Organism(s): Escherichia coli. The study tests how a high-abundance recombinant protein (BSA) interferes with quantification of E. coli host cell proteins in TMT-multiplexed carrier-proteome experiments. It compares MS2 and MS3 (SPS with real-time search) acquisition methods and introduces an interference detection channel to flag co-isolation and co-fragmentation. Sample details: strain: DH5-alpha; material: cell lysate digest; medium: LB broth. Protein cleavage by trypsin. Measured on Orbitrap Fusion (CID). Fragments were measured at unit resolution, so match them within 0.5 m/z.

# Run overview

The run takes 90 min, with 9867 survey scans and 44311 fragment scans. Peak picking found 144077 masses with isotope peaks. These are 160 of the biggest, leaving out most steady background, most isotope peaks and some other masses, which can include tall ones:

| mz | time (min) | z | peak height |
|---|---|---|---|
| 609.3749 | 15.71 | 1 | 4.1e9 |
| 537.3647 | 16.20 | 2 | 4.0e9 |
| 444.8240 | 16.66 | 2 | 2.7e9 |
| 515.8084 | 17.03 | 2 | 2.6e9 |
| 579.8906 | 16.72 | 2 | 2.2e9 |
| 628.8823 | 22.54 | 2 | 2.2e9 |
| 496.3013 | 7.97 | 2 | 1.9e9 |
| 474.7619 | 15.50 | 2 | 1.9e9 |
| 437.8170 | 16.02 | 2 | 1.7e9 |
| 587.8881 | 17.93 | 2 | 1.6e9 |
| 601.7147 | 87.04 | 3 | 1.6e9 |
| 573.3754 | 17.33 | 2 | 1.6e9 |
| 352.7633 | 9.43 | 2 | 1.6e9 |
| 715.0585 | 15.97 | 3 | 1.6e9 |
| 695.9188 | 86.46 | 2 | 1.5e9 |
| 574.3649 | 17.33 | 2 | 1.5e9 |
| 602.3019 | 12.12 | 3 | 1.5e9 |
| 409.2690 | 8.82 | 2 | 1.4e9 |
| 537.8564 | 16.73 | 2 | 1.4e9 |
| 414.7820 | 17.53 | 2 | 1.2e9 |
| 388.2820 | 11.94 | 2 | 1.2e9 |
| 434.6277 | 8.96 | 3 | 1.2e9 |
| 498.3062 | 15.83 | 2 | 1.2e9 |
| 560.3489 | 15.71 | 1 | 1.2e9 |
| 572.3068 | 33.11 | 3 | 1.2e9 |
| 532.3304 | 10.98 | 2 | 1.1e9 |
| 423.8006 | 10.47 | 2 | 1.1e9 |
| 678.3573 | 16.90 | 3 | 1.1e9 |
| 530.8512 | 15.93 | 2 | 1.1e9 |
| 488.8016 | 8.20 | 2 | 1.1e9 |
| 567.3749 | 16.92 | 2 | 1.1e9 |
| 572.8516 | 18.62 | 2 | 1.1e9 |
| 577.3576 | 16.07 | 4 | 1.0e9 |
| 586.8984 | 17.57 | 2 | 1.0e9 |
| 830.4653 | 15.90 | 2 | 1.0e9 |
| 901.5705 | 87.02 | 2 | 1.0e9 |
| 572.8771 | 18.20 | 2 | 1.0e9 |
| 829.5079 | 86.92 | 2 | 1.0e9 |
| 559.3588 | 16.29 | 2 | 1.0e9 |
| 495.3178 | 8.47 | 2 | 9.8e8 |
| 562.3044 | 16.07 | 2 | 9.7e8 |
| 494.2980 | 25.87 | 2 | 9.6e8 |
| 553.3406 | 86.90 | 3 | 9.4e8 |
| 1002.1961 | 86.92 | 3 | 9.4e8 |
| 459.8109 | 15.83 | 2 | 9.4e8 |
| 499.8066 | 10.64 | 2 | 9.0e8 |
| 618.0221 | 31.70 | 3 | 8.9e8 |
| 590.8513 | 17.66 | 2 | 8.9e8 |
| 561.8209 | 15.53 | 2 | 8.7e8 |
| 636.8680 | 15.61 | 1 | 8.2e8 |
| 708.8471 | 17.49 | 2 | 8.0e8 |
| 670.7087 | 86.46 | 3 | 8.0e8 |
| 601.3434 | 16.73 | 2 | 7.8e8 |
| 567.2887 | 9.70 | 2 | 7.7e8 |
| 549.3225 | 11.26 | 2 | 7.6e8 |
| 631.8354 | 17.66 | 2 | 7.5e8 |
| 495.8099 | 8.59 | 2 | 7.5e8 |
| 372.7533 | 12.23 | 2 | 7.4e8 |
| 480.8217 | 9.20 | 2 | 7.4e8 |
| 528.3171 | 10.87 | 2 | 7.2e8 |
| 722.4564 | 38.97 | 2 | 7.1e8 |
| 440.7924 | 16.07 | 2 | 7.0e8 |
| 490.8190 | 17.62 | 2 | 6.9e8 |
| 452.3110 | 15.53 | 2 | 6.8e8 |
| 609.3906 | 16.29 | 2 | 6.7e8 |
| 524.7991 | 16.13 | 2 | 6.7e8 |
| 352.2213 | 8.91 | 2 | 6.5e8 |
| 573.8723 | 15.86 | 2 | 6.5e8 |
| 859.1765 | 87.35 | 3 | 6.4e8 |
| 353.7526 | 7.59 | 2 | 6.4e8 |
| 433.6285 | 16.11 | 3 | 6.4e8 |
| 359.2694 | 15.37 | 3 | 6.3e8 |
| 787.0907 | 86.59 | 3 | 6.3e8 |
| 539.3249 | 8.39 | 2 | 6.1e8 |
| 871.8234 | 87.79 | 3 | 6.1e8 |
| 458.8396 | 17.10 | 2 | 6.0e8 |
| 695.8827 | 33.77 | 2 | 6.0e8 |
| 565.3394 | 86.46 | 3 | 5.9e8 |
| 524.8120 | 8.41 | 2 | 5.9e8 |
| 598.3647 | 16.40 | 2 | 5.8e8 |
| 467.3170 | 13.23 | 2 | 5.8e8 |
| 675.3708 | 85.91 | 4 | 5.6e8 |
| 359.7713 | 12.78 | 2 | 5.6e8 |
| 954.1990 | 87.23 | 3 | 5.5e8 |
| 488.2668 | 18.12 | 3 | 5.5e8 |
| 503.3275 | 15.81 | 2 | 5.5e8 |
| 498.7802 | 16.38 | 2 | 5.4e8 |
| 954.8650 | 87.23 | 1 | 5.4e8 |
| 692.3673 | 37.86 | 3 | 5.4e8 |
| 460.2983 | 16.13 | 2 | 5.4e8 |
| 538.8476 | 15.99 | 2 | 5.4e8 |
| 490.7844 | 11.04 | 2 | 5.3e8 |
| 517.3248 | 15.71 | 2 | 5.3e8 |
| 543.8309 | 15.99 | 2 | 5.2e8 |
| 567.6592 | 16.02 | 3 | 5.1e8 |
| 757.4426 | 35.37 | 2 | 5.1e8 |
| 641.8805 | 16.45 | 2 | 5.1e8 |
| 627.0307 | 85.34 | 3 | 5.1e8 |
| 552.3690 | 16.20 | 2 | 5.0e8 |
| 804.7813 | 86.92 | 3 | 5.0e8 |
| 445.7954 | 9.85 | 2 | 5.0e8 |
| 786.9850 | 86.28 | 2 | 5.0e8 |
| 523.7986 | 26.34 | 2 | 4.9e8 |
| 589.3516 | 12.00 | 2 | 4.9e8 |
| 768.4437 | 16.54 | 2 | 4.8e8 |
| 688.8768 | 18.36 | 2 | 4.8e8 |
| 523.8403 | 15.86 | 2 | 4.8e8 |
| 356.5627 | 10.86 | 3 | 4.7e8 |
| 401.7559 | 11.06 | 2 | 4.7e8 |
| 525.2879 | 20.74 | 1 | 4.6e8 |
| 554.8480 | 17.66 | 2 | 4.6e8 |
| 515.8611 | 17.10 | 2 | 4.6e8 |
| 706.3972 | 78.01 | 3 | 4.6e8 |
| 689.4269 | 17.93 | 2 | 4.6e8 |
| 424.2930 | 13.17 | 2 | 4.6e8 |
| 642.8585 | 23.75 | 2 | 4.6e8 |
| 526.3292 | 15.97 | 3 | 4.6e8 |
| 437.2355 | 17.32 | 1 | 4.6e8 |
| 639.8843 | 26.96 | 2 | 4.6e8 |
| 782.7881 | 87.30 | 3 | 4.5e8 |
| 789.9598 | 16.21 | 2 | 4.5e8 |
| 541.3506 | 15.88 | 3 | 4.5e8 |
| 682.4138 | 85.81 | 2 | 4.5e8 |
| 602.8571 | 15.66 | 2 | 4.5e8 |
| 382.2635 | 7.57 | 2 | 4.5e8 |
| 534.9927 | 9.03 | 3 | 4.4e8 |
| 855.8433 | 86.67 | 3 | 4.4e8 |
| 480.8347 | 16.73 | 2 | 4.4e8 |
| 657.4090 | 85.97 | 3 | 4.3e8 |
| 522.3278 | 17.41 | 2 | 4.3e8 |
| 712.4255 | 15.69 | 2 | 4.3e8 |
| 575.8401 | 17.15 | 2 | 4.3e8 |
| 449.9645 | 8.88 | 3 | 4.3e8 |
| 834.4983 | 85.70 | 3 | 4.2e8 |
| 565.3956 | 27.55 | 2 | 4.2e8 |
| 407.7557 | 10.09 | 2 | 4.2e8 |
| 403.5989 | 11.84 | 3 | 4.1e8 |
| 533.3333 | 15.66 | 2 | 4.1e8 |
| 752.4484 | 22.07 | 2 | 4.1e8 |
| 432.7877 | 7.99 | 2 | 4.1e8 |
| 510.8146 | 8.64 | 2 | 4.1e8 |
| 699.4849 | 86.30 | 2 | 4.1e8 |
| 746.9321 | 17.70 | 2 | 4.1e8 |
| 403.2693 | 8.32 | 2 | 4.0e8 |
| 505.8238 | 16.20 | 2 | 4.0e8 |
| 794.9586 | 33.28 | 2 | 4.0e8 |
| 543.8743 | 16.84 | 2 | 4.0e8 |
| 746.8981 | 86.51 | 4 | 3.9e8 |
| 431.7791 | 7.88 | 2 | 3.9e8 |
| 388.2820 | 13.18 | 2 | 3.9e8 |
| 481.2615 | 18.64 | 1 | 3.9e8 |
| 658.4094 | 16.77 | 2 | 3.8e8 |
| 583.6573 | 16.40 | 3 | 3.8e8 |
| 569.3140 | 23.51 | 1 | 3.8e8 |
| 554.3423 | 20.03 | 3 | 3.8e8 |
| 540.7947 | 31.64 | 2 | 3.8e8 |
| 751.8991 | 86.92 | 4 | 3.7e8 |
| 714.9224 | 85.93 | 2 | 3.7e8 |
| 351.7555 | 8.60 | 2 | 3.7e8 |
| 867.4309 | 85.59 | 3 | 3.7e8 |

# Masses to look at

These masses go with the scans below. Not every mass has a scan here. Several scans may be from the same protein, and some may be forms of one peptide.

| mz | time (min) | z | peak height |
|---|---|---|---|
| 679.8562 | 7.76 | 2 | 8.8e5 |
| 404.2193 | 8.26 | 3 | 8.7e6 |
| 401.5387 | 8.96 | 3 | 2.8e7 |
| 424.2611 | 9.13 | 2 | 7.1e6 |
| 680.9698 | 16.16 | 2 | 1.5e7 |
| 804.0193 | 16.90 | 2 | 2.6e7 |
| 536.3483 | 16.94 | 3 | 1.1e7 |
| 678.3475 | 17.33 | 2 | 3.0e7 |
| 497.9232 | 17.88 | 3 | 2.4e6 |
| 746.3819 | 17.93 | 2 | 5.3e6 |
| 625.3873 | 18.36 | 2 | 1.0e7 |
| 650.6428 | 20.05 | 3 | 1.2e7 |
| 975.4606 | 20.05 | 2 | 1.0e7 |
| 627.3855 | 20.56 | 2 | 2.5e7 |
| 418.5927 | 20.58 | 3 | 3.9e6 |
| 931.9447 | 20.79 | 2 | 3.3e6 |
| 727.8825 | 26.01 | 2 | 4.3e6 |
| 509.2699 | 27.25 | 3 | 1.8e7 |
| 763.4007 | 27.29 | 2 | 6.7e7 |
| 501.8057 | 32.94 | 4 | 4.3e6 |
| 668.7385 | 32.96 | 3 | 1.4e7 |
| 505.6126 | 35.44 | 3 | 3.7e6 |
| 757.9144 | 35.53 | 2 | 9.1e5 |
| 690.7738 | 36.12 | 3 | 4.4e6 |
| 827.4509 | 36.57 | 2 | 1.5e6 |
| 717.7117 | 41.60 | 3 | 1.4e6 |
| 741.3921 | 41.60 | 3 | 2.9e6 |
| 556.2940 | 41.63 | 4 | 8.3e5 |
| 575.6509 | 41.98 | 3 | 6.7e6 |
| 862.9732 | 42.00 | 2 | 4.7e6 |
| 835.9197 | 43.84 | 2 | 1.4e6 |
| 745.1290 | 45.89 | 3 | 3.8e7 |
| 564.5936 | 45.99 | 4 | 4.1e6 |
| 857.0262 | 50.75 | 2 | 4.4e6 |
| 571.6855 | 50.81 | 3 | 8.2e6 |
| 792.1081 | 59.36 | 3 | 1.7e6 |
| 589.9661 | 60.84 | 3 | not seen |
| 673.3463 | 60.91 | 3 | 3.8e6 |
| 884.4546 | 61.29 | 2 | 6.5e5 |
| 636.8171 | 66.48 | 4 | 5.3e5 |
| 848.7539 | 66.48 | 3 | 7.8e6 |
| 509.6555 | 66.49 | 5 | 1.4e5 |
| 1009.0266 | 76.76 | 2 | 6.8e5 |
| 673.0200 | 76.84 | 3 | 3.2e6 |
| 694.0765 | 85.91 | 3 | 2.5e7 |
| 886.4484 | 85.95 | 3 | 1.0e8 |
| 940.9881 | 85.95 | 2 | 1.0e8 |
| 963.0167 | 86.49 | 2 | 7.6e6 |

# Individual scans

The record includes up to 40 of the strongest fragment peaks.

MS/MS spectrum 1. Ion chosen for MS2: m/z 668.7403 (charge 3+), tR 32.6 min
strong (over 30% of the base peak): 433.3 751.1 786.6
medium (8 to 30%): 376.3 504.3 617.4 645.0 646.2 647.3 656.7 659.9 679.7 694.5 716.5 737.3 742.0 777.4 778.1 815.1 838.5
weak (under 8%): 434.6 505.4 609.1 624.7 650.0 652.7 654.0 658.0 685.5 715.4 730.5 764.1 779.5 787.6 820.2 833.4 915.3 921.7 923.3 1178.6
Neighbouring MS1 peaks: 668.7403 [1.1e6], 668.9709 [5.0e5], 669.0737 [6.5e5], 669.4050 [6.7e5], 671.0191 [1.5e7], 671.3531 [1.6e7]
Proposed sequence: YK(+229.16)QEQTPLAVIAGK(+229.16) (very high)
Fragment ions:
  376.3 y1
  433.3 y2
  617.4 y4
  645.0 b9++
  685.5 b10-H2O++
  694.5 b10++
  716.5 y5
  742.0 b11-H2O++
  751.1 b11++
  777.4 b12-H2O++
  786.6 b12++
  815.1 b13++

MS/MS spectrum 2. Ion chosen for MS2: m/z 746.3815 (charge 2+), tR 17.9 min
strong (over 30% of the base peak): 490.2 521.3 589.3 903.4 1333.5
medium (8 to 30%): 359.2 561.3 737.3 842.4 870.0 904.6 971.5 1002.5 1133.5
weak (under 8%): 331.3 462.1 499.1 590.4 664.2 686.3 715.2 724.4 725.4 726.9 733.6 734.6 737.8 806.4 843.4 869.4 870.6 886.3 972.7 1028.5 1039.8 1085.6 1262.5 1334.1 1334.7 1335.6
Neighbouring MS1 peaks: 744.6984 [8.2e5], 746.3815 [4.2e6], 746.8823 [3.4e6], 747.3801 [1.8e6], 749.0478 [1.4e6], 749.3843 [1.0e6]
Proposed sequence: (+229.16)-EMVPGVEGGMTR (very high)
Fragment ions:
  331.3 a1
  359.2 b1
  462.1 a2
  490.2 b2
  521.3 y5
  561.3 a3
  589.3 b3
  590.4 b3 isotope
  686.3 b4
  737.3 parent-H2O++
  806.4 y8
  842.4 b6
  843.4 b6 isotope
  886.3 y9-NH3
  903.4 y9
  904.6 y9 isotope
  971.5 b7
  1002.5 y10
  1028.5 b8
  1085.6 b9
  1133.5 y11

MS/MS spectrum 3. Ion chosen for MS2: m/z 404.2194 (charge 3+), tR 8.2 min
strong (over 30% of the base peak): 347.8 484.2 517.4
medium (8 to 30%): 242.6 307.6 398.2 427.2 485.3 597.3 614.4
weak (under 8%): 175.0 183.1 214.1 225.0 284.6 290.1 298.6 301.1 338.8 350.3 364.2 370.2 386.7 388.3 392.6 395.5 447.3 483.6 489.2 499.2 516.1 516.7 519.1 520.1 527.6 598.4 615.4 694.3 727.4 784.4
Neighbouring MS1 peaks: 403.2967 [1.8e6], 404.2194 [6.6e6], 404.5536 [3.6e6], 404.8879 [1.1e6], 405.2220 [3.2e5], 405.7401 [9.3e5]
Proposed sequence: (+229.16)-ASEPIGHDR (very high)
Fragment ions:
  175.0 y1
  214.1 y3++
  242.6 y4++
  290.1 y2
  307.6 b4++
  347.8 y6++
  370.2 b2-H2O
  388.3 b2
  398.2 parent-H2O+++
  427.2 y3
  484.2 y4
  485.3 y4 isotope
  517.4 b3
  597.3 y5
  598.4 y5 isotope
  614.4 b4
  615.4 b4 isotope
  694.3 y6
  727.4 b5
  784.4 b6

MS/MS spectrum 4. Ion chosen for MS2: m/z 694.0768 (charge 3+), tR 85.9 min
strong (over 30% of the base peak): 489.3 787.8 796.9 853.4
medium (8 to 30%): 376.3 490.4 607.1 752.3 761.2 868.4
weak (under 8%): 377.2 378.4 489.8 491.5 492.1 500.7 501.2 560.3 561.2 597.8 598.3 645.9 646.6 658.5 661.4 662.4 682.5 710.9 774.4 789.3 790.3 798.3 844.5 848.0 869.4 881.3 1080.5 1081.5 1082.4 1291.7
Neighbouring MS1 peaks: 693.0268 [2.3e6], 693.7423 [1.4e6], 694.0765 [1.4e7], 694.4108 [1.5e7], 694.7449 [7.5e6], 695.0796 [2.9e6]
Proposed sequence: (+229.16)-IGNSGPLPDPIETAIK(+229.16) (very high)
Fragment ions:
  376.3 y1
  377.2 y1 isotope
  489.3 y2
  560.3 y3
  597.8 y9-H2O++
  607.1 y9++
  645.9 b11++
  658.5 b5
  661.4 y4
  662.4 y4 isotope
  710.9 b12++
  752.3 b13-H2O++ or b13-NH3++
  761.2 b13++
  787.8 b14-H2O++
  796.9 b14++
  853.4 b15++
  868.4 b7
  1080.5 b9
  1081.5 b9 isotope

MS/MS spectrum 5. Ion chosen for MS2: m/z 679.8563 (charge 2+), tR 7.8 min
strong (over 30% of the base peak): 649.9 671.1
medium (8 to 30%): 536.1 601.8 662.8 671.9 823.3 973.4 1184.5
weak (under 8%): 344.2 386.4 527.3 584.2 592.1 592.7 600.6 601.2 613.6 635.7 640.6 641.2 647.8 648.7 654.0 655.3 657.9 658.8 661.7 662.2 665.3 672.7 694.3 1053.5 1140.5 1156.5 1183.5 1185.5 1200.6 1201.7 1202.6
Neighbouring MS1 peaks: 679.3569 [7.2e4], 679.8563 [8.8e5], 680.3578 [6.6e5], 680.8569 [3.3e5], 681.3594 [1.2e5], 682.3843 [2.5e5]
Proposed sequence: (+229.16)-RGNHEVMMR (high)
Fragment ions:
  536.1 y4
  592.7 b8++
  665.3 y5
  671.1 parent-H2O++
  694.3 b4
  823.3 b5
  973.4 y8
  1053.5 b7
  1156.5 a8
  1184.5 b8
  1185.5 b8 isotope

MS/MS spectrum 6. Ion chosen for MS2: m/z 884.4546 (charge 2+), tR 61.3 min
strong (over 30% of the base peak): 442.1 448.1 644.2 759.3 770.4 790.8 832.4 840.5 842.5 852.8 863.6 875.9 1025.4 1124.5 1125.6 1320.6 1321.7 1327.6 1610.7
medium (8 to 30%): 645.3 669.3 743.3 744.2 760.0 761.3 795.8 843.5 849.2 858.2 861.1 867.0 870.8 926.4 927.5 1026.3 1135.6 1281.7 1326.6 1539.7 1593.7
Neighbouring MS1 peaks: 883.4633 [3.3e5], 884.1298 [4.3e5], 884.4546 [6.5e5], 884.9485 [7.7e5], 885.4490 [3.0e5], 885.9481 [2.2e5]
Proposed sequence: (+229.16)-PDSDVVSIYDAAMR (moderate)
Fragment ions:
  442.1 b2
  448.1 y4
  644.2 b4
  743.3 b5
  842.5 b6
  926.4 y8
  1025.4 y9
  1026.3 y9 isotope
  1124.5 y10
  1320.6 b10
  1326.6 y12
  1593.7 b13

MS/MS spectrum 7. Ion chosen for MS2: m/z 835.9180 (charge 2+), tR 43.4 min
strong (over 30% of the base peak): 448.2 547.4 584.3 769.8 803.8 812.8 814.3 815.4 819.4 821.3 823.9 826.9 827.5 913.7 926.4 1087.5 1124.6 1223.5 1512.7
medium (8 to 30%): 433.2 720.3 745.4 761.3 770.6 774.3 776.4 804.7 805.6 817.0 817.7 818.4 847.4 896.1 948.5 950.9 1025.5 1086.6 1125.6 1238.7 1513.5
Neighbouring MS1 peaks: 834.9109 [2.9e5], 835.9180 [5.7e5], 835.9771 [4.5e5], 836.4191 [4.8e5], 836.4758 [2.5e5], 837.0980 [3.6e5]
Proposed sequence: (+229.16)-DSDVVSIYDAAMR (low)
Fragment ions:
  448.2 y4
  547.4 b3
  745.4 b5
  814.3 b6-H2O
  826.9 parent-H2O++
  926.4 y8
  1025.5 y9
  1124.6 y10
  1125.6 y10 isotope
  1223.5 b9

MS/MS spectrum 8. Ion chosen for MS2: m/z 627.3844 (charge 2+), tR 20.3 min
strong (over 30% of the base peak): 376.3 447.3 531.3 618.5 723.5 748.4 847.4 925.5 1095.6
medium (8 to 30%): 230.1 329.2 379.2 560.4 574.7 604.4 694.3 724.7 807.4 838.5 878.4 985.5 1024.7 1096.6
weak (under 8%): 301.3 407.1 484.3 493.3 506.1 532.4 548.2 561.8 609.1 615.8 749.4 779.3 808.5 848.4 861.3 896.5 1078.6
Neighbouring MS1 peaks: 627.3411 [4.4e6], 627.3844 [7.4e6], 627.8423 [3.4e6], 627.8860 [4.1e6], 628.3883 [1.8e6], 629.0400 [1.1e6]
Proposed sequence: (+229.16)-VSDYLAK(+229.16) (very high)
Fragment ions:
  301.3 a1
  329.2 b1
  376.3 y1
  447.3 y2
  531.3 b3
  532.4 b3 isotope
  560.4 y3
  618.5 parent-H2O++
  694.3 b4
  723.5 y4
  807.4 b5
  808.5 b5 isotope
  838.5 y5
  878.4 b6
  925.5 y6

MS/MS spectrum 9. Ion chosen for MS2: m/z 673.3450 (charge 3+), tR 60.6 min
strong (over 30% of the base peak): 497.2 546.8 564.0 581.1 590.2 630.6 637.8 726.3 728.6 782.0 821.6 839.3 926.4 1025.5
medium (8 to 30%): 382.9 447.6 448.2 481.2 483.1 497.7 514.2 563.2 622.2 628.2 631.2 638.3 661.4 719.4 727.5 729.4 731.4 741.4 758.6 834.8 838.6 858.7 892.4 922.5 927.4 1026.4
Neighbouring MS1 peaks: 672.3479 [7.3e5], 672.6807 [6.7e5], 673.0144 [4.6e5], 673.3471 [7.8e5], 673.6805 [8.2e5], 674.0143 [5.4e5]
Proposed sequence: (+229.16)-HLPDSDVVSIYDAAMR (very high)
Fragment ions:
  447.6 b6++
  448.2 y4
  497.2 b7++
  546.8 b8++
  563.2 y5
  590.2 b9++
  719.4 b11-H2O++
  726.3 y6
  728.6 b11++
  821.6 b13++
  839.3 y7
  922.5 b15++
  926.4 y8
  927.4 y8 isotope
  1025.5 y9
  1026.4 y9 isotope

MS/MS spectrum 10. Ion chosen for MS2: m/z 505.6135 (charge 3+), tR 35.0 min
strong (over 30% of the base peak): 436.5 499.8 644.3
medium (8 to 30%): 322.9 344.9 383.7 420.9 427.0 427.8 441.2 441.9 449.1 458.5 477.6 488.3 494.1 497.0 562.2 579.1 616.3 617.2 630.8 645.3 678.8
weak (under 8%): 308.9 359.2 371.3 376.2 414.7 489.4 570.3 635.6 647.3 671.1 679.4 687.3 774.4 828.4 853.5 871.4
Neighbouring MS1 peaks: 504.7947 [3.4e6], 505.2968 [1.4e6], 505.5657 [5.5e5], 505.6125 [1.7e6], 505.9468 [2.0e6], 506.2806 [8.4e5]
Proposed sequence: (+229.16)-DIWPSAQEIAR (very high)
Fragment ions:
  308.9 y5++
  359.2 y3
  414.7 b5++
  436.5 y8++
  488.3 y4
  489.4 y4 isotope
  499.8 parent-H2O+++
  579.1 b8++
  616.3 y5 or a3
  644.3 b3
  645.3 b3 isotope
  687.3 y6
  774.4 y7
  828.4 b5
  853.5 y8-H2O
  871.4 y8

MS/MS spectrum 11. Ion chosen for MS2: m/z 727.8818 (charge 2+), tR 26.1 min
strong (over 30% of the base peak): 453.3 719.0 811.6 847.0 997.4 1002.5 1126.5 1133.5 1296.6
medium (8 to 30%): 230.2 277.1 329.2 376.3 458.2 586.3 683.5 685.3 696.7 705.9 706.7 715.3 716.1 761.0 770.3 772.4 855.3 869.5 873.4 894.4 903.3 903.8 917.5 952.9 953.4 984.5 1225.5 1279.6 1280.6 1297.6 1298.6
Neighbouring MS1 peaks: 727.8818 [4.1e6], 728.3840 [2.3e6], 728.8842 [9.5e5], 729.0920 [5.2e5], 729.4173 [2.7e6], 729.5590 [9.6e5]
Proposed sequence: (+229.16)-VEQVSTEMFR (very high)
Fragment ions:
  329.2 b1
  453.3 y3
  458.2 b2
  586.3 b3
  685.3 b4
  719.0 parent-H2O++
  770.3 y6
  772.4 b5
  869.5 y7
  873.4 b6
  984.5 b7-H2O
  997.4 y8
  1002.5 b7
  1126.5 y9
  1133.5 b8
  1280.6 b9

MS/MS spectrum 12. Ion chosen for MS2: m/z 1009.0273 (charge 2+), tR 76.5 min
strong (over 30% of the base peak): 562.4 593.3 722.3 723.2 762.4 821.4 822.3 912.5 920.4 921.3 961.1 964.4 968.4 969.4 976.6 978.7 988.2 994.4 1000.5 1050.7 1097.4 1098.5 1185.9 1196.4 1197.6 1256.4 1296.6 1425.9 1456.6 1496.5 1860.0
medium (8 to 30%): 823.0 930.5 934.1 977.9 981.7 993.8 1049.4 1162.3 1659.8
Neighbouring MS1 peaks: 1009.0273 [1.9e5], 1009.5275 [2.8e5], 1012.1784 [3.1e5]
Proposed sequence: (+229.16)-EYAEVFEGTAEWK(+229.16) (very high)
Fragment ions:
  562.4 y2
  593.3 b3
  722.3 b4
  723.2 b4 isotope
  762.4 y4
  821.4 b5
  920.4 y6
  968.4 b6
  969.4 b6 isotope
  1049.4 y7
  1097.4 b7
  1196.4 y8

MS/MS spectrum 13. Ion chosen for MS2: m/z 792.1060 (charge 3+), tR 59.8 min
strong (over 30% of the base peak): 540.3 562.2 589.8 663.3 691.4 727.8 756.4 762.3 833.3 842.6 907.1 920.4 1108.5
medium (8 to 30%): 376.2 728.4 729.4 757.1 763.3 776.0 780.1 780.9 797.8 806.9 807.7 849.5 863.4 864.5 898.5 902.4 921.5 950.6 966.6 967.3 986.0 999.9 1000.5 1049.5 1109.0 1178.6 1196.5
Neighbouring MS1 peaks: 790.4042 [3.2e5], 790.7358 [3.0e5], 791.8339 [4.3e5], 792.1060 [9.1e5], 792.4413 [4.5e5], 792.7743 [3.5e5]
Compared with scan 12, this peptide measures about 357.26 Da heavier. Shared peaks include scan 12's y2, y4, y6, y7 and y8. Shifted by that mass: scan 12's b3 to 950.6 (b4 here), b5 to 1178.6 (b6 here).
Proposed sequence: (+229.16)-K(+229.16)EYAEVFEGTAEWK(+229.16) (very high)
Fragment ions:
  376.2 y1
  540.3 b5++
  562.2 y2
  589.8 b6++
  663.3 b7++
  691.4 y3
  727.8 b8++
  756.4 b9++
  762.3 y4
  763.3 y4 isotope
  806.9 b10++
  833.3 b11-H2O++
  842.6 b11++
  863.4 y5
  864.5 y5 isotope
  898.5 b12-NH3++ or b12-H2O++
  902.4 y6-H2O
  907.1 b12++
  920.4 y6
  921.5 y6 isotope
  950.6 b4
  999.9 b13++
  1049.5 y7
  1178.6 b6
  1196.5 y8

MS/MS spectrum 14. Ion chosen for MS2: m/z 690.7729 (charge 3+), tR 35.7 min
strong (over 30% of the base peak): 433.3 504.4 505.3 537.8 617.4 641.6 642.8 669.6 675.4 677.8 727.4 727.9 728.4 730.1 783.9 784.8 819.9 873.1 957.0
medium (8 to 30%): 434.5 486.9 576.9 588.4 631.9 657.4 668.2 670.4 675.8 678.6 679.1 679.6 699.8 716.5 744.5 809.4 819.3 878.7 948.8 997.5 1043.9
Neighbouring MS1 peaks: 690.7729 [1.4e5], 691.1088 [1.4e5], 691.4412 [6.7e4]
Compared with scan 1, this peptide measures about 66.10 Da heavier. The peaks in common include that scan's y2, y4 and y5. Moved by the same mass, divided by the ion's charge: that scan's b9++ to 677.8 (b8++ here), b10++ to 727.4 (b9++ here), b11++ to 783.9 (b10++ here), b12++ to 819.9 (b11++ here).
Proposed sequence: (+229.16)-K(+229.16)QEQTPLAVIAGK(+229.16) (very high)
Fragment ions:
  433.3 y2
  434.5 y2 isotope
  486.9 b4++
  504.4 y3
  576.9 b6-H2O++
  617.4 y4
  677.8 b8++
  716.5 y5
  727.4 b9++
  783.9 b10++
  819.9 b11++
  997.5 y8

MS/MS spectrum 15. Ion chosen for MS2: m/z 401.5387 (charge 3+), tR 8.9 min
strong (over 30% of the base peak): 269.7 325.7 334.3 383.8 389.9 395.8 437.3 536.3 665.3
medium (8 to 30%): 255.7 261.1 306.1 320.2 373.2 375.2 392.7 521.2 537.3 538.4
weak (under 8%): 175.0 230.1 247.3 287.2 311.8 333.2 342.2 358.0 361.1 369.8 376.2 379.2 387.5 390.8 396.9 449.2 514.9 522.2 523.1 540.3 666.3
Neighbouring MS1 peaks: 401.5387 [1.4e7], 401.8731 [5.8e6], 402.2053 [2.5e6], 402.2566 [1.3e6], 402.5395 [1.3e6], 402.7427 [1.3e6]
Compared with scan 5, this peptide measures about 156.10 Da lighter. The peaks in common include scan 5's y4 and y5. Shifted by that mass, divided by the ion's charge: that scan's b4 to 538.4 (b3 here), b8++ to 514.9 (b7++ here).
Proposed sequence: (+229.16)-GNHEVMMR (very high)
Fragment ions:
  175.0 y1
  269.7 b3++
  287.2 b1
  306.1 y2
  333.2 y5++
  334.3 b4++
  373.2 a2
  383.8 b5++
  392.7 y6-H2O++
  395.8 parent-H2O+++
  437.3 y3
  449.2 b6++
  514.9 b7++
  521.2 b3-NH3
  522.2 b3-NH3 isotope
  536.3 y4
  537.3 y4 isotope
  538.4 b3
  665.3 y5
  666.3 y5 isotope

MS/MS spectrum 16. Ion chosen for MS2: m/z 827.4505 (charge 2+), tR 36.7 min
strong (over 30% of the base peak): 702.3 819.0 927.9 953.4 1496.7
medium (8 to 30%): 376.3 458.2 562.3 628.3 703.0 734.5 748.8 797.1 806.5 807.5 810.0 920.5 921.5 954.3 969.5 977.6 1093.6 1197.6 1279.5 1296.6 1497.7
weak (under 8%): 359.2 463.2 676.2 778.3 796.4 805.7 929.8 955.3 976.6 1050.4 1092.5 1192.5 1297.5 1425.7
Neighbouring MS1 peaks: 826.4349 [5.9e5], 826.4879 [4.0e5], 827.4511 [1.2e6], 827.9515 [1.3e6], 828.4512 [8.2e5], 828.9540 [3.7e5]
Relative to scan 12, this peptide measures about 363.15 Da lighter. Recurring here: scan 12's y2 and y6. Moved by the same mass: scan 12's b5 to 458.2 (b2 here), b7 to 734.5 (b4 here).
Proposed sequence: (+229.16)-EVFEGTAEWK(+229.16) (low)
Fragment ions:
  376.3 y1
  458.2 b2
  562.3 y2
  734.5 b4
  920.5 y6
  1092.5 b8

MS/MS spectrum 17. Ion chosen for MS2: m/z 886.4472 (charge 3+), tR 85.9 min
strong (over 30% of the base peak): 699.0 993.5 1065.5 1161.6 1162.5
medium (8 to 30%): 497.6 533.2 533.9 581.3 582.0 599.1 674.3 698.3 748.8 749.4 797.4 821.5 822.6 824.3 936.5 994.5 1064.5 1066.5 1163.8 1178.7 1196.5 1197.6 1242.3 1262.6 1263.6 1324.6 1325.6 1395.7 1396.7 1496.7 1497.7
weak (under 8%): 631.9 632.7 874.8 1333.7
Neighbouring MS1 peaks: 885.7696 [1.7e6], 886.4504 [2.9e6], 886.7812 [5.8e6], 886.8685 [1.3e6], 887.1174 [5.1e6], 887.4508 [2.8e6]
Proposed sequence: (+229.16)-LSPFFDEMQATPAPVEDIHGAR (very high)
Fragment ions:
  533.2 b7++ or y10++
  581.3 y11++
  631.9 y12++
  674.3 b4
  748.8 b11++
  797.4 y7
  821.5 b5
  936.5 b6
  993.5 y9
  994.5 y9 isotope
  1064.5 y10
  1065.5 b7
  1066.5 b7 isotope
  1161.6 y11
  1162.5 y11 isotope
  1196.5 b8
  1197.6 b8 isotope
  1242.3 b21++
  1262.6 y12
  1263.6 y12 isotope
  1324.6 b9
  1325.6 b9 isotope
  1333.7 y13
  1395.7 b10
  1396.7 b10 isotope
  1496.7 b11

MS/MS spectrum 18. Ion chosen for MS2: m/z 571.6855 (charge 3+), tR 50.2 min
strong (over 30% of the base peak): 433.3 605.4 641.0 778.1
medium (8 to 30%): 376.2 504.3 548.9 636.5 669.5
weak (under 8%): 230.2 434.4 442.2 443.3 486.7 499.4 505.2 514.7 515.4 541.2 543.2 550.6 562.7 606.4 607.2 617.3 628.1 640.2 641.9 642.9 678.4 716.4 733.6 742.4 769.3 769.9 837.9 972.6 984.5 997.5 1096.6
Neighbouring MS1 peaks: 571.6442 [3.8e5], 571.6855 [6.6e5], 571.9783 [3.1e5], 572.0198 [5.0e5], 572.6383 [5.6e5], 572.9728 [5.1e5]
Relative to scan 1, this peptide measures about 291.16 Da lighter. Shared peaks include that scan's y1, y2 and y4. Shifted by that mass, divided by the ion's charge: that scan's b10++ to 548.9 (b8++ here), b11++ to 605.4 (b9++ here), b12++ to 641.0 (b10++ here).
Proposed sequence: (+229.16)-QEQTPLAVIAGK(+229.16) (very high)
Fragment ions:
  376.2 y1
  433.3 y2
  434.4 y2 isotope
  504.3 y3
  505.2 y3 isotope
  548.9 b8++
  605.4 b9++
  617.3 y4
  641.0 b10++
  669.5 b11++ or y11-H2O++
  678.4 y11++
  1096.6 b8

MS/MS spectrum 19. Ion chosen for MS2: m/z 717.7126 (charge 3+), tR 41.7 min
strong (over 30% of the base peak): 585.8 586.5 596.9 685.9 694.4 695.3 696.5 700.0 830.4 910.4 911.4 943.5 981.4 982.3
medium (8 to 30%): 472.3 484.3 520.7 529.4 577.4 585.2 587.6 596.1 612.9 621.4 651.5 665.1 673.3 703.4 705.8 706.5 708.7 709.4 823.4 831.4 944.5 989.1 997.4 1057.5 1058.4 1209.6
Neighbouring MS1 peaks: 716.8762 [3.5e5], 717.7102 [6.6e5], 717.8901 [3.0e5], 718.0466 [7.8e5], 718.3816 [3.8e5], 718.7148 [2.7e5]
Proposed sequence: (+229.16)-LAGNMNINLASEPIGHDR (very high)
Fragment ions:
  484.3 y4
  529.4 b8++
  585.8 b9++
  621.4 b10++
  665.1 b11++
  694.4 y6
  709.4 y13-H2O++
  823.4 y7
  830.4 b6
  831.4 b6 isotope
  910.4 y8
  911.4 y8 isotope
  943.5 b7
  944.5 b7 isotope
  981.4 y9
  982.3 y9 isotope
  989.1 b17++
  1057.5 b8
  1058.4 b8 isotope

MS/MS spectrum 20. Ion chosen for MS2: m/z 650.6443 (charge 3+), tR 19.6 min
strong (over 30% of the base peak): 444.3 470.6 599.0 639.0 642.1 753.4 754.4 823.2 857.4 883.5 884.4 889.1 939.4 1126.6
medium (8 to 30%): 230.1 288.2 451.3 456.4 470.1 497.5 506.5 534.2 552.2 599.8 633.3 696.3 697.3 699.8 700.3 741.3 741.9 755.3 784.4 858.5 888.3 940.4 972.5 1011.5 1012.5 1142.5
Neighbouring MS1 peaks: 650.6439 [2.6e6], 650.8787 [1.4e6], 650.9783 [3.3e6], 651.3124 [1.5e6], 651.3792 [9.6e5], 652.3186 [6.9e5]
Proposed sequence: (+229.16)-SDTYGWQEDSTYIR (very high)
Fragment ions:
  288.2 y2
  451.3 y3
  497.5 y8-H2O++
  506.5 y8++
  534.2 b7++
  552.2 y4
  599.0 b8++
  696.3 b4
  697.3 b4 isotope
  699.8 b10++
  741.3 b11-H2O++
  753.4 b5
  754.4 y6
  755.3 y6 isotope
  883.5 y7
  884.4 y7 isotope
  888.3 b13++
  939.4 b6
  940.4 b6 isotope
  1011.5 y8
  1012.5 y8 isotope

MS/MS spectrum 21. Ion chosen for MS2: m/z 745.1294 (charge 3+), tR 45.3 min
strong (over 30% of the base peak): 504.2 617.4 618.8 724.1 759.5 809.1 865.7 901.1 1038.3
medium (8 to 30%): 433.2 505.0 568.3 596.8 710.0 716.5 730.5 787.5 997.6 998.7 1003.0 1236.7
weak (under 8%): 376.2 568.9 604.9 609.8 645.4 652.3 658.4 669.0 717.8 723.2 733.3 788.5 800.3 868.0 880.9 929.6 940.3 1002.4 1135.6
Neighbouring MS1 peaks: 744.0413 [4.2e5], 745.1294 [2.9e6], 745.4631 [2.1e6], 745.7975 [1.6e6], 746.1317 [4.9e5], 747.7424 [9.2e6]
Against scan 1, the neutral mass is about 229.17 Da heavier. Recurring here: scan 1's y1, y2, y4 and y5. Shifted by that mass, divided by the ion's charge: that scan's b9++ to 759.5, b10++ to 809.1, b11++ to 865.7, b12++ to 901.1, b13++ to 929.6.
Proposed sequence: (+229.16)-YK(+229.16)QEQTPLAVIAGK(+229.16) (very high)
Fragment ions:
  376.2 y1
  433.2 y2
  504.2 y3
  505.0 y3 isotope
  568.3 b5++
  604.9 y10-H2O++
  617.4 y4
  618.8 b6++
  658.4 b7-H2O++
  716.5 y5
  724.1 b8++
  759.5 b9++
  787.5 y6
  788.5 y6 isotope
  809.1 b10++
  865.7 b11++
  901.1 b12++
  929.6 b13++
  997.6 y8
  998.7 y8 isotope
  1135.6 b5
  1236.7 b6

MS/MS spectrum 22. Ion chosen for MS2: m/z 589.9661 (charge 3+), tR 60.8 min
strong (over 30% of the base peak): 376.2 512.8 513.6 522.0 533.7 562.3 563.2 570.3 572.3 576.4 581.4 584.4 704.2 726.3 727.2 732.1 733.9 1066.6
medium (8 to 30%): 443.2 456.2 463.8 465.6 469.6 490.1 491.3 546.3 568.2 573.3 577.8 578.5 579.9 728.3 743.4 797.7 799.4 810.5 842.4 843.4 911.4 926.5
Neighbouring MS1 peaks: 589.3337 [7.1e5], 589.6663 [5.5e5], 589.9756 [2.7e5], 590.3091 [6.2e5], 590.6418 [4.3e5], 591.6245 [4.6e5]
Against scan 9, this peptide measures about 250.14 Da lighter. Shared peaks include that scan's y6 and y8. Shifted by that mass, divided by the ion's charge: scan 9's b9++ to 465.6 (b7++ here), b15++ to 797.7 (b13++ here).
Proposed sequence: (+229.16)-PDSDVVSIYDAAMR (moderate)
Fragment ions:
  456.2 b7-H2O++
  463.8 y8++
  465.6 b7++
  512.8 b8-H2O++ or y9++
  522.0 b8++
  726.3 y6
  727.2 y6 isotope
  732.1 b12++
  743.4 b5
  797.7 b13++
  842.4 b6
  843.4 b6 isotope
  911.4 b7-H2O
  926.5 y8

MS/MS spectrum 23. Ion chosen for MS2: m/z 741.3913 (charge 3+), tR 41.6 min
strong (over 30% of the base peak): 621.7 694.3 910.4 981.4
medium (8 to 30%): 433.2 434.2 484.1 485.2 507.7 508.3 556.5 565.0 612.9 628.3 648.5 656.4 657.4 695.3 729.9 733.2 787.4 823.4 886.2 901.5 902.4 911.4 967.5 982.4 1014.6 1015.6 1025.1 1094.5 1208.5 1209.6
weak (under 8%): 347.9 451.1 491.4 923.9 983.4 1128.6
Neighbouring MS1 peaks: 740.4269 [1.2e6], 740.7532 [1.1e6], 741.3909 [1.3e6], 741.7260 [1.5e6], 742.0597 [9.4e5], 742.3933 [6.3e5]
Relative to scan 19, the neutral mass is about 71.04 Da heavier. The two peak together, so the shorter may have broken off the longer in the ion source. The peaks in common include that scan's y4, y6, y7, y8 and y9. Moved by the same mass, divided by the ion's charge: scan 19's b6 to 901.5 (b7 here), b7 to 1014.6 (b8 here), b8 to 1128.6 (b9 here), b8++ to 565.0 (b9++ here), b9++ to 621.7 (b10++ here).
Proposed sequence: (+229.16)-ALAGNMNINLASEPIGHDR (very high)
Fragment ions:
  347.9 y6++
  451.1 b7++
  484.1 y4
  491.4 y9++
  565.0 b9++
  621.7 b10++
  628.3 a5
  656.4 b5
  694.3 y6
  695.3 y6 isotope
  787.4 b6
  823.4 y7
  901.5 b7
  902.4 b7 isotope
  910.4 y8
  911.4 y8 isotope
  981.4 y9
  982.4 y9 isotope
  1014.6 b8
  1015.6 b8 isotope
  1094.5 y10
  1128.6 b9
  1208.5 y11

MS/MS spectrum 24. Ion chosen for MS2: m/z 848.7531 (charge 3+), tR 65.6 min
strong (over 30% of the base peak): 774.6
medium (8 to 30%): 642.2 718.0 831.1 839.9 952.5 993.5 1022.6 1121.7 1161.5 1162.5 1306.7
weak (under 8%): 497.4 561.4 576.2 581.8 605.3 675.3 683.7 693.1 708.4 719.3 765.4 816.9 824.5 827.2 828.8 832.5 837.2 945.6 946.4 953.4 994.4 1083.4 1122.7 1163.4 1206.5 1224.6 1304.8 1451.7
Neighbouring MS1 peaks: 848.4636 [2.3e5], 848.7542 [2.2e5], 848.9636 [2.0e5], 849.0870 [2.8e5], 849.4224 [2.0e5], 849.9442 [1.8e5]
Against scan 17, the neutral mass is about 113.08 Da lighter. The peaks in common include scan 17's y9 and y11. Moved by the same mass: that scan's b4 to 561.4 (b3 here), b5 to 708.4 (b4 here), b7 to 952.5 (b6 here), b8 to 1083.4 (b7 here).
Proposed sequence: (+229.16)-SPFFDEMQATPAPVEDIHGAR (high)
Fragment ions:
  497.4 y9++
  561.4 b3
  642.2 b9++
  708.4 b4
  952.5 b6
  953.4 b6 isotope
  993.5 y9
  994.4 y9 isotope
  1083.4 b7
  1121.7 b18++
  1161.5 y11
  1162.5 y11 isotope

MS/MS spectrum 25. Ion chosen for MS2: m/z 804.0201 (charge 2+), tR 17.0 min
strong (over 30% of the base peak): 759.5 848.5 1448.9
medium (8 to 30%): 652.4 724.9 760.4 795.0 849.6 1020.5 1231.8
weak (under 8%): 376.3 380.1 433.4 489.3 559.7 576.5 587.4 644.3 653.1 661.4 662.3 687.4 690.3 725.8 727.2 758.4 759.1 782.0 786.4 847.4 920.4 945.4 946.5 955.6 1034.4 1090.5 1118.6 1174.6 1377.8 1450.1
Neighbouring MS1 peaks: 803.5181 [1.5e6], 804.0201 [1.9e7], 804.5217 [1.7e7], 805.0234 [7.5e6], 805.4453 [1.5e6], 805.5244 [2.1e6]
Proposed sequence: (+229.16)-K(+229.16)GDPVYLK(+229.16) (very high)
Fragment ions:
  376.3 y1
  489.3 y2
  587.4 b1
  644.3 b2
  652.4 y3
  759.5 b3
  760.4 b3 isotope
  795.0 parent-H2O++
  848.5 y5
  849.6 y5 isotope
  946.5 y6-NH3
  955.6 b5
  1020.5 y7
  1118.6 b6
  1231.8 b7

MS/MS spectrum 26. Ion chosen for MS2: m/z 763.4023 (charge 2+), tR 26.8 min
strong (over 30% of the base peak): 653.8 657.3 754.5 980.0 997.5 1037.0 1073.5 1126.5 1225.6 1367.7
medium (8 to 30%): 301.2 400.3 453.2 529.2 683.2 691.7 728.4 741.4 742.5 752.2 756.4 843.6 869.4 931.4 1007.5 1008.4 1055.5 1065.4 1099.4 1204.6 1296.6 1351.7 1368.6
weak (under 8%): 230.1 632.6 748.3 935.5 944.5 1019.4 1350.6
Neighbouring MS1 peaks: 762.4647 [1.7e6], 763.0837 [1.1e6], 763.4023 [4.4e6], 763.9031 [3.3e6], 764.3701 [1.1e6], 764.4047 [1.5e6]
Against scan 11, this peptide measures about 71.04 Da heavier. Shared peaks include that scan's y3, y7, y8 and y9. Moved by the same mass: scan 11's b1 to 400.3 (b2 here), b2 to 529.2 (b3 here), b3 to 657.3 (b4 here), b4 to 756.4 (b5 here), b5 to 843.6 (b6 here).
Proposed sequence: (+229.16)-AVEQVSTEMFR (very high)
Fragment ions:
  301.2 b1
  400.3 b2
  453.2 y3
  529.2 b3
  657.3 b4
  683.2 y5
  728.4 a5
  754.5 parent-H2O++
  756.4 b5
  843.6 b6
  869.4 y7
  944.5 b7
  997.5 y8
  1055.5 b8-H2O
  1073.5 b8
  1126.5 y9
  1204.6 b9
  1225.6 y10
  1351.7 b10

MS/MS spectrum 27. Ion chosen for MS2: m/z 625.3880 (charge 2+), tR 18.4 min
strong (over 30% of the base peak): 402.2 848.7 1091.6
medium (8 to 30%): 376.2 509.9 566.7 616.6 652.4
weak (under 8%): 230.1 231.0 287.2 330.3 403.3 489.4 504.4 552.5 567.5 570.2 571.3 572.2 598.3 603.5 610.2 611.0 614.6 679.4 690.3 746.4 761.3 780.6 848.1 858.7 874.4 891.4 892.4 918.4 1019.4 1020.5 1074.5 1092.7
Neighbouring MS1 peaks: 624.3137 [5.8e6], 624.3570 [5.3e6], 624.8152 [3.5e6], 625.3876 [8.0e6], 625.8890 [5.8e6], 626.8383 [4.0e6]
Against scan 25, this peptide measures about 357.26 Da lighter. Recurring here: that scan's y1, y2, y3 and y5. Shifted by that mass: that scan's b2 to 287.2 (b1 here), b3 to 402.2 (b2 here), b5 to 598.3 (b4 here), b6 to 761.3 (b5 here), b7 to 874.4 (b6 here).
Proposed sequence: (+229.16)-GDPVYLK(+229.16) (high)
Fragment ions:
  287.2 b1
  376.2 y1
  402.2 b2
  403.3 b2 isotope
  489.4 y2
  598.3 b4
  616.6 parent-H2O++
  652.4 y3
  761.3 b5
  848.7 y5
  874.4 b6

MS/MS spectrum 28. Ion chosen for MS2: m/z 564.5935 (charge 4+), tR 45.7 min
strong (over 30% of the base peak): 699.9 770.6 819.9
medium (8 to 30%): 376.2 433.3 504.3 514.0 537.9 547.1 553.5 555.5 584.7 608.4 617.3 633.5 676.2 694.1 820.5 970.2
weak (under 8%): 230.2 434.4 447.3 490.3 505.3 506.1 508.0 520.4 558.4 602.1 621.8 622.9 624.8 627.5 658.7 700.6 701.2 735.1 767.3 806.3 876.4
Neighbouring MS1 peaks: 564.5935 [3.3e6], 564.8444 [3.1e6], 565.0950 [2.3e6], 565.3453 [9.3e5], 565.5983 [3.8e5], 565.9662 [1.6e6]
Against scan 21, this peptide measures about 21.98 Da heavier. Recurring here: that scan's y1, y2, y3 and y4. Shifted by that mass, divided by the ion's charge: scan 21's b8++ to 735.1, b9++ to 770.6, b10++ to 819.9, b11++ to 876.4.
Proposed sequence: (+229.16)-YK(+229.16)QEQTPLAVIAGK(+229.16) + a sodium ion in place of a proton (+21.982 Da) (site open) (high)
Fragment ions:
  376.2 y1
  433.3 y2
  434.4 y2 isotope
  504.3 y3
  505.3 y3 isotope
  617.3 y4
  735.1 b8++
  770.6 b9++
  819.9 b10++
  876.4 b11++

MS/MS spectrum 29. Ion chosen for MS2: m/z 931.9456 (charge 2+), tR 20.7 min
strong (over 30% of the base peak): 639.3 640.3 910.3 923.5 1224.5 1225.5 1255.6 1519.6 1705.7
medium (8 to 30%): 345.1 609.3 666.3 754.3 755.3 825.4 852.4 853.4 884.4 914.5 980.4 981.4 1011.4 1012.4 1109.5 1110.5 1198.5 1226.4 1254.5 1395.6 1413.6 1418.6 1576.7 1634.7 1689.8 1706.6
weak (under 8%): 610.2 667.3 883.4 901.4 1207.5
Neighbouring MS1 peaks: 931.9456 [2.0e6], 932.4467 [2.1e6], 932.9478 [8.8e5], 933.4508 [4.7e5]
Relative to scan 20, this peptide measures about 87.03 Da lighter. Shared peaks include that scan's y6, y7 and y8. Moved by the same mass: scan 20's b4 to 609.3 (b3 here), b5 to 666.3 (b4 here), b6 to 852.4 (b5 here).
Proposed sequence: (+229.16)-DTYGWQEDSTYIR (very high)
Fragment ions:
  345.1 b1
  609.3 b3
  639.3 y5
  666.3 b4
  667.3 b4 isotope
  754.3 y6
  852.4 b5
  883.4 y7
  980.4 b6
  1011.4 y8
  1109.5 b7
  1207.5 b8-NH3
  1224.5 b8
  1254.5 y10
  1395.6 b10-NH3

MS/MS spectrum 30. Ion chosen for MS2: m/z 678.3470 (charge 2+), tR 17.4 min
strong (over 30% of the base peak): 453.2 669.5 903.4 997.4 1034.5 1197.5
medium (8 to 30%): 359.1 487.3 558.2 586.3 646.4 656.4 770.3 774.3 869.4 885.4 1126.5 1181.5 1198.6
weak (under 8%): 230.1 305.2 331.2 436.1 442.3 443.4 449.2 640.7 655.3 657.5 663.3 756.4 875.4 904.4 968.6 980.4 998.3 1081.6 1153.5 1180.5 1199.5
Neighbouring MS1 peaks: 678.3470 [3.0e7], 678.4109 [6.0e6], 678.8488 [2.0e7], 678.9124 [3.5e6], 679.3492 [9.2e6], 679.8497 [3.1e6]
Against scan 11, this peptide measures about 99.07 Da lighter. Shared peaks include that scan's y3, y6, y7 and y8. Moved by the same mass: scan 11's b2 to 359.1 (b1 here), b3 to 487.3 (b2 here), b4 to 586.3 (b3 here), b6 to 774.3 (b5 here), b7 to 903.4 (b6 here).
Proposed sequence: (+229.16)-EQVSTEMFR (very high)
Fragment ions:
  305.2 y2-NH3
  331.2 a1
  359.1 b1
  436.1 y3-NH3
  453.2 y3
  487.3 b2
  558.2 a3
  586.3 b3
  655.3 b4-H2O
  656.4 b4-NH3
  657.5 b4-NH3 isotope
  669.5 parent-H2O++
  756.4 b5-H2O
  770.3 y6
  774.3 b5
  869.4 y7
  875.4 a6
  885.4 b6-H2O
  903.4 b6
  904.4 b6 isotope
  980.4 y8-NH3
  997.4 y8
  998.3 y8 isotope
  1034.5 b7
  1153.5 a8
  1181.5 b8

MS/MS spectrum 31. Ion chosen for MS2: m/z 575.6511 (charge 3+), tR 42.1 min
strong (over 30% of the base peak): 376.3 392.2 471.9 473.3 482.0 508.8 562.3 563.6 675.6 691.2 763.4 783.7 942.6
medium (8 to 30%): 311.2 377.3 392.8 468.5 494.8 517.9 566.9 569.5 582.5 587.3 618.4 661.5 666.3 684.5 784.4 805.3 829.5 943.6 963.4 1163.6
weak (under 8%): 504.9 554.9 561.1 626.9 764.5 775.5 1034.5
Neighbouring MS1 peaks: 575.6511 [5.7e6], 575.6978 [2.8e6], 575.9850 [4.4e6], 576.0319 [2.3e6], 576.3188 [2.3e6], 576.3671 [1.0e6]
Against scan 13, this peptide measures about 649.36 Da lighter. Shared peaks include that scan's y1, y2 and y3. Shifted by that mass, divided by the ion's charge: scan 13's b10++ to 482.0 (b7++ here), b11++ to 517.9 (b8++ here), b12++ to 582.5 (b9++ here), b13++ to 675.6 (b10++ here).
Proposed sequence: (+229.16)-AEVFEGTAEWK(+229.16) (very high)
Fragment ions:
  376.3 y1
  377.3 y1 isotope
  473.3 b7-H2O++
  482.0 b7++
  508.8 b8-H2O++
  517.9 b8++
  562.3 y2
  582.5 b9++
  666.3 b10-H2O++
  675.6 b10++
  691.2 y3
  805.3 b5
  963.4 b7
  1034.5 b8
  1163.6 b9

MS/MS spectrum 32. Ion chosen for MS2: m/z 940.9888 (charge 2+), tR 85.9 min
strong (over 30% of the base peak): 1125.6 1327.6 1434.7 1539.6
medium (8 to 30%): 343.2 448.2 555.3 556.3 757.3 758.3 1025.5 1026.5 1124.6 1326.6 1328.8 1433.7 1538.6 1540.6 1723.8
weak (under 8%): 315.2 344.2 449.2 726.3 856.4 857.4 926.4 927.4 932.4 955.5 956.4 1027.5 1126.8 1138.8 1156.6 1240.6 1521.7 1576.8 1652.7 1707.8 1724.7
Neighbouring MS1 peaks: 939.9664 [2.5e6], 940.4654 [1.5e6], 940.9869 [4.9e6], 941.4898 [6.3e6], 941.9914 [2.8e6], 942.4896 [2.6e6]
Against scan 9, this peptide measures about 137.05 Da lighter. The peaks in common include scan 9's y4, y6, y8 and y9.
Proposed sequence: (+229.16)-LPDSDVVSIYDAAMR (very high)
Fragment ions:
  315.2 a1
  343.2 b1
  448.2 y4
  449.2 y4 isotope
  555.3 b3
  726.3 y6
  757.3 b5
  758.3 b5 isotope
  856.4 b6
  926.4 y8
  927.4 a7
  955.5 b7
  1025.5 y9
  1026.5 y9 isotope
  1124.6 y10
  1326.6 y12
  1433.7 b11
  1521.7 y14-NH3
  1538.6 y14

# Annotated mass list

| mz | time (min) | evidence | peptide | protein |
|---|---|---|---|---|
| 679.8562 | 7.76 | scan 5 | (+229.16)-RGNHEVMMR | acnA |
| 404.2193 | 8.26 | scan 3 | (+229.16)-ASEPIGHDR | acnA |
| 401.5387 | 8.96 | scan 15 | (+229.16)-GNHEVMMR | acnA |
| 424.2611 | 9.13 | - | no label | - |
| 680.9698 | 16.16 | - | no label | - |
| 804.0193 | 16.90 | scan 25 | (+229.16)-K(+229.16)GDPVYLK(+229.16) | acnA |
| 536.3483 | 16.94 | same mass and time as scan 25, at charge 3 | (+229.16)-K(+229.16)GDPVYLK(+229.16) | acnA |
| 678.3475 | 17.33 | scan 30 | (+229.16)-EQVSTEMFR | acnA |
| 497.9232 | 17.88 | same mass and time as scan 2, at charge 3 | (+229.16)-EMVPGVEGGMTR | acnA |
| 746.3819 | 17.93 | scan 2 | (+229.16)-EMVPGVEGGMTR | acnA |
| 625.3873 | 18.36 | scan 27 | (+229.16)-GDPVYLK(+229.16) | acnA |
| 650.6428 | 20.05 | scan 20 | (+229.16)-SDTYGWQEDSTYIR | acnA |
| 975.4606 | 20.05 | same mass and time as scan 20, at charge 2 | (+229.16)-SDTYGWQEDSTYIR | acnA |
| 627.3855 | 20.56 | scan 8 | (+229.16)-VSDYLAK(+229.16) | acnA |
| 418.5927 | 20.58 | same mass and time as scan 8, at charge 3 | (+229.16)-VSDYLAK(+229.16) | acnA |
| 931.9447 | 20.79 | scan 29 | (+229.16)-DTYGWQEDSTYIR | acnA |
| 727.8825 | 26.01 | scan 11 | (+229.16)-VEQVSTEMFR | acnA |
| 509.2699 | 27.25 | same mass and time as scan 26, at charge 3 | (+229.16)-AVEQVSTEMFR | acnA |
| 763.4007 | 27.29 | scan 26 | (+229.16)-AVEQVSTEMFR | acnA |
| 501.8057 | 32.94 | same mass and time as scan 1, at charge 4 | YK(+229.16)QEQTPLAVIAGK(+229.16) | acnA |
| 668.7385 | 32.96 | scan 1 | YK(+229.16)QEQTPLAVIAGK(+229.16) | acnA |
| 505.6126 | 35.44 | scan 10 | (+229.16)-DIWPSAQEIAR | acnA |
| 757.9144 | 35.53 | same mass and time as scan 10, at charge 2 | (+229.16)-DIWPSAQEIAR | acnA |
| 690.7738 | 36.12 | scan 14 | (+229.16)-K(+229.16)QEQTPLAVIAGK(+229.16) | acnA |
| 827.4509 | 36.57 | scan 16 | (+229.16)-EVFEGTAEWK(+229.16) (uncertain) | acnA, if the peptide is right |
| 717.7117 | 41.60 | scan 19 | (+229.16)-LAGNMNINLASEPIGHDR | acnA |
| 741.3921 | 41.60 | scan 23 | (+229.16)-ALAGNMNINLASEPIGHDR | acnA |
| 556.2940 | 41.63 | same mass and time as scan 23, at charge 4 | (+229.16)-ALAGNMNINLASEPIGHDR | acnA |
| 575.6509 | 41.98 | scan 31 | (+229.16)-AEVFEGTAEWK(+229.16) | acnA |
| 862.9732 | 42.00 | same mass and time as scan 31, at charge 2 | (+229.16)-AEVFEGTAEWK(+229.16) | acnA |
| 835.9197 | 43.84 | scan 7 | (+229.16)-DSDVVSIYDAAMR (uncertain) | acnA, if the peptide is right |
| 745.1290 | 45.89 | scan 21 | (+229.16)-YK(+229.16)QEQTPLAVIAGK(+229.16) | acnA |
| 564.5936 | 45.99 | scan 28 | (+229.16)-YK(+229.16)QEQTPLAVIAGK(+229.16), carrying a sodium ion in place of a proton (+21.982 Da) at an undetermined site | acnA |
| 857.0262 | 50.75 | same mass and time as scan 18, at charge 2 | (+229.16)-QEQTPLAVIAGK(+229.16) | acnA |
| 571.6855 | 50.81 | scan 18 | (+229.16)-QEQTPLAVIAGK(+229.16) | acnA |
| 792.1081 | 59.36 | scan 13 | (+229.16)-K(+229.16)EYAEVFEGTAEWK(+229.16) | acnA |
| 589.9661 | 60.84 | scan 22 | (+229.16)-PDSDVVSIYDAAMR (uncertain) | acnA, if the peptide is right |
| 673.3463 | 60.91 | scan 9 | (+229.16)-HLPDSDVVSIYDAAMR | acnA |
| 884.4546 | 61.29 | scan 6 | (+229.16)-PDSDVVSIYDAAMR (uncertain) | acnA, if the peptide is right |
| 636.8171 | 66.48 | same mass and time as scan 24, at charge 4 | (+229.16)-SPFFDEMQATPAPVEDIHGAR | acnA |
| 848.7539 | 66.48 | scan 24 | (+229.16)-SPFFDEMQATPAPVEDIHGAR | acnA |
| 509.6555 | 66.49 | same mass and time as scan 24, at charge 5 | (+229.16)-SPFFDEMQATPAPVEDIHGAR | acnA |
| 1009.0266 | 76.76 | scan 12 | (+229.16)-EYAEVFEGTAEWK(+229.16) | acnA |
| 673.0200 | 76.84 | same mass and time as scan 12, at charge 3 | (+229.16)-EYAEVFEGTAEWK(+229.16) | acnA |
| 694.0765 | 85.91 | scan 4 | (+229.16)-IGNSGPLPDPIETAIK(+229.16) | acnA |
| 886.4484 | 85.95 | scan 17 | (+229.16)-LSPFFDEMQATPAPVEDIHGAR | acnA |
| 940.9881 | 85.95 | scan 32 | (+229.16)-LPDSDVVSIYDAAMR | acnA |
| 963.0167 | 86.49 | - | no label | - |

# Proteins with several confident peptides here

- Scans 1, 2, 3, 4, 5, 8, 9, 10, 11, 12, 13, 14, 15, 17, 18, 19, 20, 21, 23, 24, 25, 26, 27, 28, 29, 30, 31 and 32: 26 peptides of Aconitate hydratase A (acnA, P25516). These scans cover residues 476-482, 505-520, 559-621, 628-663, 710-718 and 729-770 of its 891 residues. Scans 6, 7, 16 and 22 may belong here too.